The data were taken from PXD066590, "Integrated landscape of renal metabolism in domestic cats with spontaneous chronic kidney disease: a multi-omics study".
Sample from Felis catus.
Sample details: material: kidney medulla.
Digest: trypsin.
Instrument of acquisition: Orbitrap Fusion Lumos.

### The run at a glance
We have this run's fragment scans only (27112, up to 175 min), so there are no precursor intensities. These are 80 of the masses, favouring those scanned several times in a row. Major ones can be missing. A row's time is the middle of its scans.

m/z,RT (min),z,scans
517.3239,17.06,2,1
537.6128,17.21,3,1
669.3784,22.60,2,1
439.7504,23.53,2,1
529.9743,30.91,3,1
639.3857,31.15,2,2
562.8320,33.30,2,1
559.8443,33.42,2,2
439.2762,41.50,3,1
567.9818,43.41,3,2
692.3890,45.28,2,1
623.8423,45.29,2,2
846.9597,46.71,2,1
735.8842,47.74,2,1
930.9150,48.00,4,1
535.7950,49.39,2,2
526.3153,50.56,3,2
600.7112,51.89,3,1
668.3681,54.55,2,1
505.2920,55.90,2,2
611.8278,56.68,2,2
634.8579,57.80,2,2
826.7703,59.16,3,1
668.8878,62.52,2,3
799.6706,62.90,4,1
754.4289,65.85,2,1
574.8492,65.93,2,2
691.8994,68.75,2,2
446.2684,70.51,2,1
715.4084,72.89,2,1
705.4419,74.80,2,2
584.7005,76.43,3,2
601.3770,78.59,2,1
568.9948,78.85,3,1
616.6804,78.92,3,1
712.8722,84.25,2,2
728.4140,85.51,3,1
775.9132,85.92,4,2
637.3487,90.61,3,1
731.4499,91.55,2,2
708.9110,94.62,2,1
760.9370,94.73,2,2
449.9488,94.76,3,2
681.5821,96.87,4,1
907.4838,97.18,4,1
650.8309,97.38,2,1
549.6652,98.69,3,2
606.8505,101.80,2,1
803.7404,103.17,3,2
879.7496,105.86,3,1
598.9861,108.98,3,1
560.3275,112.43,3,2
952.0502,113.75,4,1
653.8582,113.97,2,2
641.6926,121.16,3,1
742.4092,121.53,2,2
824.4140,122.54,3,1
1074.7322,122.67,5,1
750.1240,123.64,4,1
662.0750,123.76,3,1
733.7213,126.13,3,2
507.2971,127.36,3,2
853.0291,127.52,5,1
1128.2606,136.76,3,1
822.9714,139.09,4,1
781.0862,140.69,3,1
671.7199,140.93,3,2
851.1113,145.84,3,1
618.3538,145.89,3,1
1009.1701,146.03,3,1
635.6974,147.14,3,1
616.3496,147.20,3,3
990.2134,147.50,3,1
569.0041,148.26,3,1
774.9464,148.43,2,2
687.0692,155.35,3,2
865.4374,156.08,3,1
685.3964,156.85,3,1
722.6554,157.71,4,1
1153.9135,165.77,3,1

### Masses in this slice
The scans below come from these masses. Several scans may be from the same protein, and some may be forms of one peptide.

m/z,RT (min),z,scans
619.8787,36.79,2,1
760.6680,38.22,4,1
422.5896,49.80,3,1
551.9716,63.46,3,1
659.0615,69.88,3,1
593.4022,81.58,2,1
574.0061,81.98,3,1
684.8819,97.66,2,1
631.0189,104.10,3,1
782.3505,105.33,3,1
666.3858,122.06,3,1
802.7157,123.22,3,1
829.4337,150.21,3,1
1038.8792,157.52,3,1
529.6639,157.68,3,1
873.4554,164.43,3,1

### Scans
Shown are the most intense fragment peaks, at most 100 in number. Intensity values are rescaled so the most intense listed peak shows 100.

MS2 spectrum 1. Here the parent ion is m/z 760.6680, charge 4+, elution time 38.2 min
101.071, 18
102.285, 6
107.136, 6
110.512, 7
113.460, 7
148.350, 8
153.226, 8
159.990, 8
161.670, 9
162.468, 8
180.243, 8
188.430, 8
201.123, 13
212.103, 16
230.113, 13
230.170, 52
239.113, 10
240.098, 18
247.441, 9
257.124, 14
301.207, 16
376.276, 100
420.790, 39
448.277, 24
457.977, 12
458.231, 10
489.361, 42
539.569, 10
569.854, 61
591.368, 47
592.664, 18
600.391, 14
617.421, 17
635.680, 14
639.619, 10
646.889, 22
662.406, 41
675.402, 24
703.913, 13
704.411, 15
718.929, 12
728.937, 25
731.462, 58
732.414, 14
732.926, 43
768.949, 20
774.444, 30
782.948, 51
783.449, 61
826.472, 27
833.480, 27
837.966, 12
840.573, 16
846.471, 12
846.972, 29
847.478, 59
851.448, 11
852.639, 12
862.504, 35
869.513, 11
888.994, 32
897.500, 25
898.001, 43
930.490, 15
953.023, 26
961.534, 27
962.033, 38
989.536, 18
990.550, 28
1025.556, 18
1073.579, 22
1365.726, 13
Peaks accounted for:
imm. Q 101.071
int GGP 212.103
int TQ 230.113
whole tag 230.170
int QQ 257.124
y1 376.276
b4++ 420.790
y2 489.361
b8++ 569.854
y3-NH3 600.391
y3 617.421
b10++ 646.889
b11++ 675.402
b12++ 703.913
b12++ M+1 704.411
y4 731.462
b14++ 782.948
b14++ M+1 783.449
b15-H2O++ 837.966
b4 840.573
b15++ 846.972
y5 862.504
b16-NH3++ 888.994
b16++ 897.500
b16++ M+1 898.001
b17-NH3++ 953.023
b17++ 961.534
b17++ M+1 962.033
b18++ 1025.556
Candidate: [TMT6plex]-GPVK[TMT6plex]PSGGPGGGGTQTQQQMNQLK[TMT6plex]
Est. probability: 0.99
Protein: RNA helicase (DDX6, A0ABI7XQP8)

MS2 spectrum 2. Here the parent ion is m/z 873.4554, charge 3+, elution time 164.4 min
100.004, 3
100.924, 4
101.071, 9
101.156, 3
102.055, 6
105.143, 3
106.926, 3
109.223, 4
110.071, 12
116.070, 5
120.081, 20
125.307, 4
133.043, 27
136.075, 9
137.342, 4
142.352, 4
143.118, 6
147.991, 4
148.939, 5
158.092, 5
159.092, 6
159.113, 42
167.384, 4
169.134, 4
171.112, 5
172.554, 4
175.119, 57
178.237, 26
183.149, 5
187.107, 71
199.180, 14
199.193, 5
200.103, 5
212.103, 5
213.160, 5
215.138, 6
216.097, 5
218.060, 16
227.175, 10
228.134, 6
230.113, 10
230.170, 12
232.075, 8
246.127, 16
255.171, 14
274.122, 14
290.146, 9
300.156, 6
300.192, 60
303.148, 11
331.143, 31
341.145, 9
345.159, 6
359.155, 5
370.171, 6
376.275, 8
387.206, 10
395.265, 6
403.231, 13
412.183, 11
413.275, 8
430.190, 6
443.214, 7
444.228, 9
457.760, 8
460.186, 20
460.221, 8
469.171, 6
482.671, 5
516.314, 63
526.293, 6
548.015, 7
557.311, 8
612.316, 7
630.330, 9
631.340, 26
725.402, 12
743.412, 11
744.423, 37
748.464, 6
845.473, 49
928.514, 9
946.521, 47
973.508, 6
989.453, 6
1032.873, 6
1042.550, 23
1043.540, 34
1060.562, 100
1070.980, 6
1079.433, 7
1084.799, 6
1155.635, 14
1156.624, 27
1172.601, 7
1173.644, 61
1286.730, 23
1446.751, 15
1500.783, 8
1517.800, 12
Peaks accounted for:
imm. Q 101.071
imm. E 102.055
imm. C(cam) 133.043
int GI-CO 143.118
y1-NH3 158.092
a2 159.113
int GI 171.112
y1 175.119
b2 187.107
int LL-CO 199.180
int QA 200.103
int TQ-H2O 212.103
int VL 213.160
int TL 215.138
int NT 216.097
int C[Carbamidomethyl]G 218.060
int LL 227.175
int LN 228.134
int TQ 230.113
int AC[Carbamidomethyl] 232.075
int LC[Carbamidomethyl]-CO 246.127
int LC[Carbamidomethyl] 274.122
y2 290.146
int GIE 300.156
b3 300.192
int LC[Carbamidomethyl]G 331.143
int ETQ-H2O 341.145
int AC[Carbamidomethyl]I 345.159
int ETQ 359.155
int LLC[Carbamidomethyl] 387.206
b4-H2O 395.265
y3 403.231
b4 413.275
int ETQA 430.190
int LLC[Carbamidomethyl]G 444.228
int C[Carbamidomethyl]GIE 460.186
y4 516.314
b6-H2O 612.316
b6 630.330
y5 631.340
b7-H2O 725.402
b7 743.412
y6 744.423
y7 845.473
y8-H2O 928.514
y8 946.521
b9 973.508
y9-H2O 1042.550
y9-NH3 1043.540
y9 1060.562
y10-H2O 1155.635
y10-NH3 1156.624
b11 1172.601
y10 1173.644
y11 1286.730
y12 1446.751
y13-NH3 1500.783
y13 1517.800
Candidate: SVLLC[Carbamidomethyl]GIETQAC[Carbamidomethyl]ILNTTLDLLDR
Est. probability: 0.99
Protein: Isochorismatase domain containing 2 (A0ABI7ZZQ1)

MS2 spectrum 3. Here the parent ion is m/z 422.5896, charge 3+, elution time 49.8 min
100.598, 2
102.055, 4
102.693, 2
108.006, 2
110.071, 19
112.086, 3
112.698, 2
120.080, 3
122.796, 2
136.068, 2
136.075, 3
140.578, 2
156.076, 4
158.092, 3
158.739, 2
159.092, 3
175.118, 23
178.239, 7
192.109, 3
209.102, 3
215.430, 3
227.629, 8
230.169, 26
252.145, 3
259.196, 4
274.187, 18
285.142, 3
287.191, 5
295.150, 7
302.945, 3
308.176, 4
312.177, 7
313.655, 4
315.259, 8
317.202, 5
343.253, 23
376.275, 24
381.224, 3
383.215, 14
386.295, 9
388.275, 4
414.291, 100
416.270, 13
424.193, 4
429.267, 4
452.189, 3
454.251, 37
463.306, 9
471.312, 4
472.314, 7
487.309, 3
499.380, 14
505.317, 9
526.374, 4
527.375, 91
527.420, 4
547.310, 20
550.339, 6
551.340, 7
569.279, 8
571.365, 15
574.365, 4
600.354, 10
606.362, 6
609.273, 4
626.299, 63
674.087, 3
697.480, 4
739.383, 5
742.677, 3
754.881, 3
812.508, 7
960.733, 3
Peaks accounted for:
imm. H 110.071
imm. R-NH3 112.086
y1-NH3 158.092
y1 175.118
y3++ 192.109
int AH 209.102
y4++ 227.629
whole tag 230.169
y5++ 285.142
y2-NH3 295.150
y2 312.177
y6++ 313.655
a1 315.259
b1 343.253
y3 383.215
a2 386.295
b2 414.291
y4 454.251
a3 499.380
b3 527.375
y5 569.279
y6-NH3 609.273
y6 626.299
b5 697.480
y7 739.383
b6 812.508
Candidate: [TMT6plex]-LALIGDAAHR
Est. probability: 0.99
Protein: Ubiquinone biosynthesis monooxygenase COQ6, mitochondrial (COQ6, A0ABI8A7L1)

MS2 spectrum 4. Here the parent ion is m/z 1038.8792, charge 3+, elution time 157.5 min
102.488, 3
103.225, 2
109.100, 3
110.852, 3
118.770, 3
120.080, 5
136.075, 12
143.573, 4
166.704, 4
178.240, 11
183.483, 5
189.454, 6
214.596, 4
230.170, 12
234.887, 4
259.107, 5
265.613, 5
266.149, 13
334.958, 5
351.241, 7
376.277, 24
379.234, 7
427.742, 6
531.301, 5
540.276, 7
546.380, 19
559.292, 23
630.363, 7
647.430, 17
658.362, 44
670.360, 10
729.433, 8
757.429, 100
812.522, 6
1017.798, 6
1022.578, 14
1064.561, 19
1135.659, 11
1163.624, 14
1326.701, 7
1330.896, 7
Peaks accounted for:
imm. F 120.080
imm. Y 136.075
whole tag 230.170
int PPA 266.149
y1 376.277
int PPAL 379.234
a3 531.301
y3 546.380
b3 559.292
a4 630.363
y4 647.430
b4 658.362
int PPALYQ 670.360
a5 729.433
b5 757.429
b8 1022.578
y7 1064.561
b9 1135.659
y8 1163.624
y9 1326.701
Candidate: [TMT6plex]-AEEVVPPALYQFSQYVC[Carbamidomethyl]EQTGLK[TMT6plex]
Est. probability: 0.99
Protein: MICOS complex subunit MIC13 (A0ABI7ZTI4)

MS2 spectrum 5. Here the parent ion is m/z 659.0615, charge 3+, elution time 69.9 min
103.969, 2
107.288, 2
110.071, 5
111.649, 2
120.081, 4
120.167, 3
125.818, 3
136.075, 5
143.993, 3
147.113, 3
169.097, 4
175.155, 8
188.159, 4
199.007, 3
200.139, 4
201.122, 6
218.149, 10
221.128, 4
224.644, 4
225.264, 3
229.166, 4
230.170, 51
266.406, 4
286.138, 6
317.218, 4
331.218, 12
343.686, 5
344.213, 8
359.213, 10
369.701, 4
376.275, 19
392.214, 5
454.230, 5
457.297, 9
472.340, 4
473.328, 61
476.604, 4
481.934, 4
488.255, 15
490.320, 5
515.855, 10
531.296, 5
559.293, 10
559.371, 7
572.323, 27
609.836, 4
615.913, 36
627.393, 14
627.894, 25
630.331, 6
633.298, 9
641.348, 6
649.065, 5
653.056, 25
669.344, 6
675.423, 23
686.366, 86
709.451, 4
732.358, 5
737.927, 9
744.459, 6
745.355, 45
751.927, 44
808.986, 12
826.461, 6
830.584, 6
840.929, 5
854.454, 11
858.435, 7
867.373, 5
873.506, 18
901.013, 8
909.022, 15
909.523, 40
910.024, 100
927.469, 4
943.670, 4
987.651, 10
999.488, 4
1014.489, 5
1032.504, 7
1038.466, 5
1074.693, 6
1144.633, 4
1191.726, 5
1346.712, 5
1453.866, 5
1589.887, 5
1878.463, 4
Peaks accounted for:
whole tag 230.170
a1 331.218
b1 359.213
y1 376.275
y4++ 472.340
y2 473.328
b2 488.255
y5++ 515.855
a3 531.296
b3 559.293
y6++ 559.371
y7++ 615.913
b4 630.331
precursor-H2O+++ 653.056
y10++ 744.459
b5 745.355
b10++ 751.927
y11++ 808.986
y3 830.584
b6 858.435
b7-H2O 927.469
y4 943.670
b8-H2O 1014.489
b8 1032.504
Candidate: [TMT6plex]-EEAADLSSLK[TMT6plex]PK[TMT6plex]
Est. probability: 0.99
Protein: Peroxiredoxin-like 2A (PRXL2A, A0ABI7Z931)

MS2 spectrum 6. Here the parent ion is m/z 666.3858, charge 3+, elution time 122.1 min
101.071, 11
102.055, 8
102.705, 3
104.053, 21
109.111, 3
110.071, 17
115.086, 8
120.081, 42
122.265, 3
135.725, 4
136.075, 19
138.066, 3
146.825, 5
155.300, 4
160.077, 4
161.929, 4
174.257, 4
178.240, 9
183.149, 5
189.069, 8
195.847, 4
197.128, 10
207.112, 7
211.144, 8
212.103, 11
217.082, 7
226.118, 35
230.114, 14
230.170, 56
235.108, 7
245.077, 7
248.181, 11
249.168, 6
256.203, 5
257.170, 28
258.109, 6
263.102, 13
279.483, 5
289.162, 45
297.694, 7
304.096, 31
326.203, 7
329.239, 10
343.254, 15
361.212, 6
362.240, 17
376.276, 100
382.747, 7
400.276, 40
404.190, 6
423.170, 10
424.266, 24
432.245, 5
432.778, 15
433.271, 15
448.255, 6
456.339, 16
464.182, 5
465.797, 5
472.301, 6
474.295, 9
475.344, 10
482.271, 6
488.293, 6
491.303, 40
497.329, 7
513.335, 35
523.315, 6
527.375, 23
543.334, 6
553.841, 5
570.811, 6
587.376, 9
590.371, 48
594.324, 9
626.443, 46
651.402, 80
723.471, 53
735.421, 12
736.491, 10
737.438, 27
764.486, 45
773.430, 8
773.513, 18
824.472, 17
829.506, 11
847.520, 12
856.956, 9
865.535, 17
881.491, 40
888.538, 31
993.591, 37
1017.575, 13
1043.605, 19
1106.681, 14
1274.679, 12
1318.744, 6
Peaks accounted for:
imm. Q 101.071
imm. E 102.055
imm. H 110.071
imm. F 120.081
whole tag 230.170
y2++ 257.170
b1 343.254
y4++ 362.240
y1 376.276
b2 456.339
y6-NH3++ 482.271
y2 513.335
b3 527.375
b4 626.443
y4 723.471
b5 773.513
b6 888.538
b7 1017.575
b9 1274.679
Candidate: [TMT6plex]-LIAVFDEQEPLHK[TMT6plex]
Est. probability: 0.99
Protein: PDZ domain-containing protein (PARD3B, A0ABI7ZEG3)

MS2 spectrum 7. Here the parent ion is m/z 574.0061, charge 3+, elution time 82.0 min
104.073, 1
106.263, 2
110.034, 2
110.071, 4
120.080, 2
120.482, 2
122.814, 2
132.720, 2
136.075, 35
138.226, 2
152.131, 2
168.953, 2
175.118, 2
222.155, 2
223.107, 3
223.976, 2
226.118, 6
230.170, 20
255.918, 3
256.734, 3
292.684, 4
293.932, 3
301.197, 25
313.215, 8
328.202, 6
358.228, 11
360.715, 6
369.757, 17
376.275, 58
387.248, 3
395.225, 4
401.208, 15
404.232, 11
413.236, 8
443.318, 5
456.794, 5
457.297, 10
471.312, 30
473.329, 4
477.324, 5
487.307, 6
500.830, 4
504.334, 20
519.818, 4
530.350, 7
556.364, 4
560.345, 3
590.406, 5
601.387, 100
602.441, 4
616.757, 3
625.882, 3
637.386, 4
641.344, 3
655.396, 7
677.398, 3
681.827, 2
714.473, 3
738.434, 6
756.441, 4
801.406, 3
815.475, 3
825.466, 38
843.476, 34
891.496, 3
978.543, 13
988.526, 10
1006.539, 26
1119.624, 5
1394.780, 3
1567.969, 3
Peaks accounted for:
imm. Y 136.075
int PQ 226.118
whole tag 230.170
y3-NH3++ 292.684
y3++ 301.197
b1 358.228
y1 376.275
a2 443.318
b2 471.312
y2-NH3 487.307
y2 504.334
y3 601.387
b4-H2O 637.386
b4 655.396
y4 714.473
b5-H2O 738.434
b5 756.441
b6-H2O 825.466
b6 843.476
a7 978.543
b7-H2O 988.526
b7 1006.539
b8 1119.624
Candidate: [TMT6plex]-QLPSTSYIPQK[TMT6plex]
Est. probability: 0.99
Protein: Acrosin (CFI, A0ABI7ZBP8)

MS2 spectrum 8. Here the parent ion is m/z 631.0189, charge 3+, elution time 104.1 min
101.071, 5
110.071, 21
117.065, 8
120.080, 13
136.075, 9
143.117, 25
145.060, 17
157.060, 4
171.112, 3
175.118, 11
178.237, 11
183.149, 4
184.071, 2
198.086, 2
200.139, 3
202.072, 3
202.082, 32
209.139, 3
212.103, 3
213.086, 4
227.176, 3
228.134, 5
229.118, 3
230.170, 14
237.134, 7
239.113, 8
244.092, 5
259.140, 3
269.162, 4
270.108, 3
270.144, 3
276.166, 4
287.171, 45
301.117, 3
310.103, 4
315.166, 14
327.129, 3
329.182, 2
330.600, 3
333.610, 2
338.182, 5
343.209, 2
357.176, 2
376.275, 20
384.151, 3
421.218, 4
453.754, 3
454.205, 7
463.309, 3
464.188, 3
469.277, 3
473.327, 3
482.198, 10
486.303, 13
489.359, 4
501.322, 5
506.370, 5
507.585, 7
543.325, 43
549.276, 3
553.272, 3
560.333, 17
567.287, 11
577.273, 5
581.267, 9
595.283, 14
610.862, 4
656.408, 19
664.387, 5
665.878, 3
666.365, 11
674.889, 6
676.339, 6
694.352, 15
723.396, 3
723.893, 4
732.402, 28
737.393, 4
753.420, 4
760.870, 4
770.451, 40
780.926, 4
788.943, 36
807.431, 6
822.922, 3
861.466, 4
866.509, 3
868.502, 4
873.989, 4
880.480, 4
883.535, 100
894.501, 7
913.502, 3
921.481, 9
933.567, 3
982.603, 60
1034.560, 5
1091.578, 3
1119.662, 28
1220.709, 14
Peaks accounted for:
imm. Q 101.071
imm. H 110.071
a2 117.065
int GI-CO 143.117
b2 145.060
int GI 171.112
y1 175.118
b3-H2O 184.071
int LN-CO 200.139
b3 202.082
int HV-CO 209.139
int II 227.176
int LN 228.134
int ID 229.118
int HV 237.134
int TH 239.113
int DQ 244.092
y2-NH3 259.140
y2 276.166
a4 287.171
b4 315.166
int THV 338.182
int IDQ 357.176
y4-NH3 469.277
int DQTH 482.198
y4 486.303
y5 543.325
y10++ 560.333
y11++ 610.862
y6 656.408
y12-H2O++ 665.878
y12++ 674.889
y13-H2O++ 723.396
y13-NH3++ 723.893
y13++ 732.402
y7-NH3 753.420
y7 770.451
y14++ 788.943
y8-NH3 866.509
y16++ 873.989
y8 883.535
y9 982.603
y10 1119.662
y11 1220.709
Candidate: SGGIIDQTHVLNLGPITR
Est. probability: 0.99
Protein: Uromodulin (UMOD, A0ABI7Z939)

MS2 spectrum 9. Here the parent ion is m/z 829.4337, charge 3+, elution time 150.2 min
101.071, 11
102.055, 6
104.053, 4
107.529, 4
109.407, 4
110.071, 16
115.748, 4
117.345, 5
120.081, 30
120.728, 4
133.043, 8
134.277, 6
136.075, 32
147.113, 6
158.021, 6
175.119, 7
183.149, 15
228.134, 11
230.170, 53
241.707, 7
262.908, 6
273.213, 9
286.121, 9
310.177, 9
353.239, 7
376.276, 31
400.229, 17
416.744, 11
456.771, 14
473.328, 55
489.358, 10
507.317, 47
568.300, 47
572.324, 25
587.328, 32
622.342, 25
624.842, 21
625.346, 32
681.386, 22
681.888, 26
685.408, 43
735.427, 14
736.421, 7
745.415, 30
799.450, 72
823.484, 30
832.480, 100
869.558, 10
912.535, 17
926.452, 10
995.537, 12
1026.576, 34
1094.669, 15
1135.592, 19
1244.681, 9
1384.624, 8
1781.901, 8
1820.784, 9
Peaks accounted for:
imm. M 104.053
imm. F 120.081
imm. C(cam) 133.043
imm. Y 136.075
int LN 228.134
whole tag 230.170
y1 376.276
y5++ 416.744
y2 507.317
b3 572.324
y3 622.342
b4 685.408
y4 735.427
b5 799.450
y5 832.480
b6 912.535
y6 995.537
b7 1026.576
b9 1244.681
Candidate: [TMT6plex]-DLNININFAC[Carbamidomethyl]SYPLDMK[TMT6plex]
Est. probability: 0.99
Protein: Uromodulin (UMOD, A0ABI7Z939)

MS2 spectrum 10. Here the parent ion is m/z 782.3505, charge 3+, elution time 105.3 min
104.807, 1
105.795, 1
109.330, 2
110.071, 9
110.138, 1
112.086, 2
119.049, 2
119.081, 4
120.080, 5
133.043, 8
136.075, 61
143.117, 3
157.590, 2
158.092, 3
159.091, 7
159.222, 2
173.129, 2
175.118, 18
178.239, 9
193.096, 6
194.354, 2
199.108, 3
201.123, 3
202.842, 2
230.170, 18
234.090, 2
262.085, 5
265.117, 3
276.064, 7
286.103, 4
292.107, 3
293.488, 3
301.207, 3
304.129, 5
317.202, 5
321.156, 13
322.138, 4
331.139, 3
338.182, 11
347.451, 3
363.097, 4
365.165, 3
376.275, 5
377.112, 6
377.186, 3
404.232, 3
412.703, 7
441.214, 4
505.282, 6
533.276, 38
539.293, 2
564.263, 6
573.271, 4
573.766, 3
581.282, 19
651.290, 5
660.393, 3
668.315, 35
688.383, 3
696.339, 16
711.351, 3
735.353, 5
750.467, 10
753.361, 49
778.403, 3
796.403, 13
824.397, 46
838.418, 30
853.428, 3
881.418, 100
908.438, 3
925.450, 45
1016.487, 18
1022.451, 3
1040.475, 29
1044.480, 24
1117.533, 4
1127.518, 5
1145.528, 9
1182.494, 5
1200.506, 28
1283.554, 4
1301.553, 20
Peaks accounted for:
imm. R-NH3 112.086
imm. C(cam) 133.043
imm. Y 136.075
y1-NH3 158.092
imm. W 159.091
int LS-CO 173.129
y1 175.118
int LS 201.123
whole tag 230.170
int TC[Carbamidomethyl]-CO 234.090
int TC[Carbamidomethyl] 262.085
int YT 265.117
int C[Carbamidomethyl]D 276.064
int GYT-H2O 304.129
b1 317.202
y2-NH3 321.156
int GYT 322.138
int SGW 331.139
y2 338.182
int C[Carbamidomethyl]DS 363.097
int TC[Carbamidomethyl]D 377.112
b2 404.232
a3 505.282
b3 533.276
y4 581.282
y5 668.315
b4 696.339
b5-H2O 735.353
b5 753.361
a6 796.403
b6 824.397
y7 838.418
a7 853.428
b7 881.418
y8 925.450
a8 1016.487
y9 1040.475
b8 1044.480
a9 1117.533
b9-H2O 1127.518
b9 1145.528
y10-H2O 1182.494
y10 1200.506
y11-H2O 1283.554
y11 1301.553
Candidate: [TMT6plex]-SSEYGAGYTC[Carbamidomethyl]DSGLSGWYR
Est. probability: 0.99
Protein: Uromodulin (UMOD, A0ABI7Z939)

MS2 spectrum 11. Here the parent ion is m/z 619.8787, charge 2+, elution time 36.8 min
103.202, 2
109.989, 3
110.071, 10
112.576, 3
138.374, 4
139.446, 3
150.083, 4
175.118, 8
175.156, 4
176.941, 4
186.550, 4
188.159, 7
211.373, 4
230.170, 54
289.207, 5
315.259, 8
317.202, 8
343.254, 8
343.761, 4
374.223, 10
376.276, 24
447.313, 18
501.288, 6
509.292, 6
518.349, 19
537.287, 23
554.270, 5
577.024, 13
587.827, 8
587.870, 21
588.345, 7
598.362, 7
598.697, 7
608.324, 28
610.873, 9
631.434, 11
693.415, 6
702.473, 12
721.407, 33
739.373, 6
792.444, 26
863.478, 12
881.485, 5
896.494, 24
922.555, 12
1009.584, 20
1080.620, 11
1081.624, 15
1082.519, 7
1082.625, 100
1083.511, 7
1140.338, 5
Peaks accounted for:
whole tag 230.170
a1 289.207
b1 317.202
b2 374.223
y1 376.276
y2 447.313
a3 509.292
y3 518.349
b3 537.287
b4 608.324
precursor-H2O++ 610.873
y4 631.434
a5 693.415
y5 702.473
b5 721.407
b6 792.444
b7 863.478
y7 922.555
Candidate: [TMT6plex]-SGYALAAK[TMT6plex]
Est. probability: 0.99
Protein: folate gamma-glutamyl hydrolase (GGH, A0ABI7WHL4)

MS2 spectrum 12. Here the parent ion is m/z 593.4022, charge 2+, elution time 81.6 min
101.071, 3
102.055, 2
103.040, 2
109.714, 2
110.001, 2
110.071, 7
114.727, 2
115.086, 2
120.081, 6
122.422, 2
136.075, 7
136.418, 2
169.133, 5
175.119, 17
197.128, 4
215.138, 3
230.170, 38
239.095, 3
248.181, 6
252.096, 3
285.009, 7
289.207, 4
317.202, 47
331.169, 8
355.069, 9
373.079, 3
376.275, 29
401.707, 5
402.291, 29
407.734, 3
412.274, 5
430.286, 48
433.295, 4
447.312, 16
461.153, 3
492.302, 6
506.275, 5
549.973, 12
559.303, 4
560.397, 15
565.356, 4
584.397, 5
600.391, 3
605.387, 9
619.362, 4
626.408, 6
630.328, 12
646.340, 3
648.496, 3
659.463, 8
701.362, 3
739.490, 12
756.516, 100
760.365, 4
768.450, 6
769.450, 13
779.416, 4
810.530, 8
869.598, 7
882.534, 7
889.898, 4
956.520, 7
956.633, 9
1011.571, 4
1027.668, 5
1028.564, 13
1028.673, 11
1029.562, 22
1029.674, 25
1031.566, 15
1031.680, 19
Peaks accounted for:
int PV-CO 169.133
int PV 197.128
whole tag 230.170
a1 289.207
b1 317.202
y1 376.275
a2 402.291
b2-H2O 412.274
b2 430.286
y2 447.312
y3 560.397
precursor-H2O++ 584.397
b4 626.408
y4 659.463
b5 739.490
y5 756.516
b6 810.530
y6 869.598
Candidate: [TMT6plex]-SIPVLAK[TMT6plex]
Est. probability: 0.99
Protein: a variant or close relative of UBC core domain-containing protein (LOC123385946, A0ABI7Y074)

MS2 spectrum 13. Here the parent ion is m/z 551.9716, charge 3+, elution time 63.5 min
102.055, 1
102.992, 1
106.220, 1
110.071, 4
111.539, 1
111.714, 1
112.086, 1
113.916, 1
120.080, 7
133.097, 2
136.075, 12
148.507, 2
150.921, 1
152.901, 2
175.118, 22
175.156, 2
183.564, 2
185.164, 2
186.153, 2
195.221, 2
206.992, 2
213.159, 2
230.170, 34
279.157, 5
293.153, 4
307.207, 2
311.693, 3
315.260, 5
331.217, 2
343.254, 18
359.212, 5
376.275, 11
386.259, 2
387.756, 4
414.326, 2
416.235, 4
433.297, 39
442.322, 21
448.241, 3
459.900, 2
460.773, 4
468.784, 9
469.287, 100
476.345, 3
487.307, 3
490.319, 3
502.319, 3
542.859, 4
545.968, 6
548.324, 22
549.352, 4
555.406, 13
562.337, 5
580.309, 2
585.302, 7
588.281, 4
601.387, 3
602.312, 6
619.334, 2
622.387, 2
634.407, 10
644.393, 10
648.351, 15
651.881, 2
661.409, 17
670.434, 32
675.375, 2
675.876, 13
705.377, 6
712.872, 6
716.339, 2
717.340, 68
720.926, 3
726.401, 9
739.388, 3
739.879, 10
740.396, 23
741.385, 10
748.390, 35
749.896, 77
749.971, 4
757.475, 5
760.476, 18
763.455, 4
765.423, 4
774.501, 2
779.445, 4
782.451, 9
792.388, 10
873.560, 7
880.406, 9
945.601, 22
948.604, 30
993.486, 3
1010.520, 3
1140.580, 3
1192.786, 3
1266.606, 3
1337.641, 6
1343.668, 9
Peaks accounted for:
imm. E 102.055
imm. R-NH3 112.086
imm. Y 136.075
y1 175.118
whole tag 230.170
y3++ 331.217
b1 359.212
y4++ 387.756
b2 416.235
y5-NH3++ 460.773
y5++ 469.287
precursor-H2O+++ 545.968
b3 602.312
y3-NH3 644.393
y8++ 648.351
b7++ 675.876
b4 717.340
b8++ 740.396
y4-NH3 757.475
int YLK[TMT6plex]E 763.455
y4 774.501
b5 880.406
b6 993.486
Candidate: [TMT6plex]-EGWDYLK[TMT6plex]ER
Est. probability: 0.99
Protein: MICOS complex subunit MIC13 (A0ABI7ZTI4)

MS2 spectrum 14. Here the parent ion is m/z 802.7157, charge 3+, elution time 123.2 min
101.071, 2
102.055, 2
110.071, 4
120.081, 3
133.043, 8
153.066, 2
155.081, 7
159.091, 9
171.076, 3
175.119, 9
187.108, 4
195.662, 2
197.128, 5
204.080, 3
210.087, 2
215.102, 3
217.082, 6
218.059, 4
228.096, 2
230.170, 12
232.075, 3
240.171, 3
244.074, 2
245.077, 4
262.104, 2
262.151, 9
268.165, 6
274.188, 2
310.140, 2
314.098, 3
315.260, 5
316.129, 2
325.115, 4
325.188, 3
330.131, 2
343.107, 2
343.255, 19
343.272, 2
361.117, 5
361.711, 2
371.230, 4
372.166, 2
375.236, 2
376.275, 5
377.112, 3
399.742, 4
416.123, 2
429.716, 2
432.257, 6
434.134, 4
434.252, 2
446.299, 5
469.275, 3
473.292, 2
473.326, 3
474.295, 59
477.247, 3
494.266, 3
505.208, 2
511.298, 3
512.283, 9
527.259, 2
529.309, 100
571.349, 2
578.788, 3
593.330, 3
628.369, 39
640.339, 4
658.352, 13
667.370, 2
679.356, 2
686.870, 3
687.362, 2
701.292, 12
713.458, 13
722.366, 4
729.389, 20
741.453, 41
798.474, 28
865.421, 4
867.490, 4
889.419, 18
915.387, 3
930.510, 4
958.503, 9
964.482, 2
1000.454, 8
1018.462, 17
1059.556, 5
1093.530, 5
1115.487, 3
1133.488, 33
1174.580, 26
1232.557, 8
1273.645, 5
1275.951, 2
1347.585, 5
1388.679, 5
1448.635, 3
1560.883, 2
Peaks accounted for:
imm. E 102.055
imm. C(cam) 133.043
int PG 155.081
y1 175.119
int DV-CO 187.108
int C[Carbamidomethyl]A-CO 204.080
int DV 215.102
int TD 217.082
int GC[Carbamidomethyl] 218.059
whole tag 230.170
int C[Carbamidomethyl]A 232.075
int DE 245.077
y2 262.151
int PGL 268.165
a1 315.260
int PGLG 325.188
int DVD 330.131
int EC[Carbamidomethyl]A-H2O 343.107
b1 343.255
int EC[Carbamidomethyl]A 361.117
y3 375.236
int C[Carbamidomethyl]TD 377.112
y4 432.257
int GC[Carbamidomethyl]TD 434.134
a2 446.299
b2 474.295
y5-H2O 511.298
y5-NH3 512.283
y5 529.309
b3 571.349
b4 628.369
y6-H2O 640.339
y6 658.352
a5 713.458
y7 729.389
b5 741.453
b6 798.474
y8 889.419
a7 930.510
b7 958.503
y9-H2O 1000.454
y9 1018.462
b8 1059.556
y10-H2O 1115.487
y10 1133.488
b9 1174.580
y11 1232.557
b10 1273.645
y12 1347.585
b11 1388.679
y13 1448.635
Candidate: [TMT6plex]-LMPGLGC[Carbamidomethyl]TDVDEC[Carbamidomethyl]AEPGLSR
Est. probability: 0.99
Protein: Uromodulin (UMOD, A0ABI7Z939)

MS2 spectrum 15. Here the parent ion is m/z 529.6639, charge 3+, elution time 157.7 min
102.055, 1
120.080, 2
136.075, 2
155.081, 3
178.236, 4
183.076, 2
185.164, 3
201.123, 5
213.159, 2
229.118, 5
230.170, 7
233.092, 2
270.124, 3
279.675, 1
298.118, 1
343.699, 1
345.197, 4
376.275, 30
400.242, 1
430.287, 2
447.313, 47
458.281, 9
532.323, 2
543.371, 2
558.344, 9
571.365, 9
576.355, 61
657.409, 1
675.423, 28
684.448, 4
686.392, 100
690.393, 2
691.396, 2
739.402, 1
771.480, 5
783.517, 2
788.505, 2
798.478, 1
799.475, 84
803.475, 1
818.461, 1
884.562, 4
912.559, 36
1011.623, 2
Peaks accounted for:
imm. E 102.055
int LV-CO 185.164
int LD-CO 201.123
int LV 213.159
int LD 229.118
whole tag 230.170
y3-H2O++ 279.675
b1 345.197
y1 376.275
a2 430.287
y2 447.313
b2 458.281
a3 543.371
y3-H2O 558.344
b3 571.365
y3 576.355
y4-H2O 657.409
y4 675.423
b4 686.392
y5-NH3 771.480
y5 788.505
b5 799.475
y6-NH3 884.562
b6 912.559
b7 1011.623
Candidate: [TMT6plex]-DLLDLLVEAK[TMT6plex]
Est. probability: 0.99
Protein: RNA helicase (DDX3X, A0ABI7VTC2)

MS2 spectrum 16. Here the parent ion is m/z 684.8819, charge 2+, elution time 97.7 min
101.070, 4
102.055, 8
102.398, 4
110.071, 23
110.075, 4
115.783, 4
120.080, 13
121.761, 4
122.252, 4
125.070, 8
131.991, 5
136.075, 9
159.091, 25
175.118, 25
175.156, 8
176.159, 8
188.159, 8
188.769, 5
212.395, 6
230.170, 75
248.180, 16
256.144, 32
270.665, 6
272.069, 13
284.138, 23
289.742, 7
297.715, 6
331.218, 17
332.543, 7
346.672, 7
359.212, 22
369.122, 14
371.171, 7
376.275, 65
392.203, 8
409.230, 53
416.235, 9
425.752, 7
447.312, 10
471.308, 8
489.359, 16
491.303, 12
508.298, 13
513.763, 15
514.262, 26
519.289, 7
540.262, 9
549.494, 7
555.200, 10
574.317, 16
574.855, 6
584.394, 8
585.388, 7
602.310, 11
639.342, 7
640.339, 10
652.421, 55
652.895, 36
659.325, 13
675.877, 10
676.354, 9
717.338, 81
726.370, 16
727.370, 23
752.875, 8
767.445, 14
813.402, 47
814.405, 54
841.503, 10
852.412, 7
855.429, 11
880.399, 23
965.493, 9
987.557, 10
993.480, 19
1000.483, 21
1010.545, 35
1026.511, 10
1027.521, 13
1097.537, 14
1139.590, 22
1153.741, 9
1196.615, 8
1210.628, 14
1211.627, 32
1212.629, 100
Against scan 13, the neutral mass is about 285.14 Da lighter. Shared peaks include scan 13's b1, b2, b3, b4, b5 and b6. Shifted by that mass: scan 13's y4 to 489.359 (y2 here).
Peaks accounted for:
imm. E 102.055
imm. Y 136.075
imm. W 159.091
whole tag 230.170
a1 331.218
b1 359.212
y1 376.275
b2 416.235
y2 489.359
a3 574.317
b3 602.310
y3 652.421
precursor-H2O++ 675.877
b4 717.338
y4 767.445
a5 852.412
b5 880.399
a6 965.493
b6 993.480
y6 1010.545
Candidate: [TMT6plex]-EGWDYLK[TMT6plex]
Est. probability: 0.99
Protein: MICOS complex subunit MIC13 (A0ABI7ZTI4)

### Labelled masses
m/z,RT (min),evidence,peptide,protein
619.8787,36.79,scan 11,[TMT6plex]-SGYALAAK[TMT6plex],GGH
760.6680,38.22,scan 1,[TMT6plex]-GPVK[TMT6plex]PSGGPGGGGTQTQQQMNQLK[TMT6plex],DDX6
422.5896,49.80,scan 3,[TMT6plex]-LALIGDAAHR,COQ6
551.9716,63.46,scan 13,[TMT6plex]-EGWDYLK[TMT6plex]ER,MICOS complex subunit MIC13 (A0ABI7ZTI4)
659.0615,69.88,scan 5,[TMT6plex]-EEAADLSSLK[TMT6plex]PK[TMT6plex],PRXL2A
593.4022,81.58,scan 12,[TMT6plex]-SIPVLAK[TMT6plex],a variant or close relative of UBC core domain-containing protein (A0ABI7Y074)
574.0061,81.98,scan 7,[TMT6plex]-QLPSTSYIPQK[TMT6plex],CFI
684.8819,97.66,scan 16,[TMT6plex]-EGWDYLK[TMT6plex],MICOS complex subunit MIC13 (A0ABI7ZTI4)
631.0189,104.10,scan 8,SGGIIDQTHVLNLGPITR,UMOD
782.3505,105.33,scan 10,[TMT6plex]-SSEYGAGYTC[Carbamidomethyl]DSGLSGWYR,UMOD
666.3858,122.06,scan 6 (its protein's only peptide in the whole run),[TMT6plex]-LIAVFDEQEPLHK[TMT6plex],PARD3B (rests on one peptide)
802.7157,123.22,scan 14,[TMT6plex]-LMPGLGC[Carbamidomethyl]TDVDEC[Carbamidomethyl]AEPGLSR,UMOD
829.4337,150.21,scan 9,[TMT6plex]-DLNININFAC[Carbamidomethyl]SYPLDMK[TMT6plex],UMOD
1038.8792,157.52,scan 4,[TMT6plex]-AEEVVPPALYQFSQYVC[Carbamidomethyl]EQTGLK[TMT6plex],MICOS complex subunit MIC13 (A0ABI7ZTI4)
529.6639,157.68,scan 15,[TMT6plex]-DLLDLLVEAK[TMT6plex],DDX3X
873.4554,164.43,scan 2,SVLLC[Carbamidomethyl]GIETQAC[Carbamidomethyl]ILNTTLDLLDR,Isochorismatase domain containing 2 (A0ABI7ZZQ1)

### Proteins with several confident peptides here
- Scans 4, 13 and 16: 3 peptides of MICOS complex subunit MIC13 (A0ABI7ZTI4). These scans cover residues 236-258 and 300-308 of its 310 residues.
- Scans 8, 9, 10 and 14: 4 peptides of Uromodulin (UMOD, A0ABI7Z939). These scans cover residues 102-121, 188-206, 417-433 and 590-607 of its 642 residues.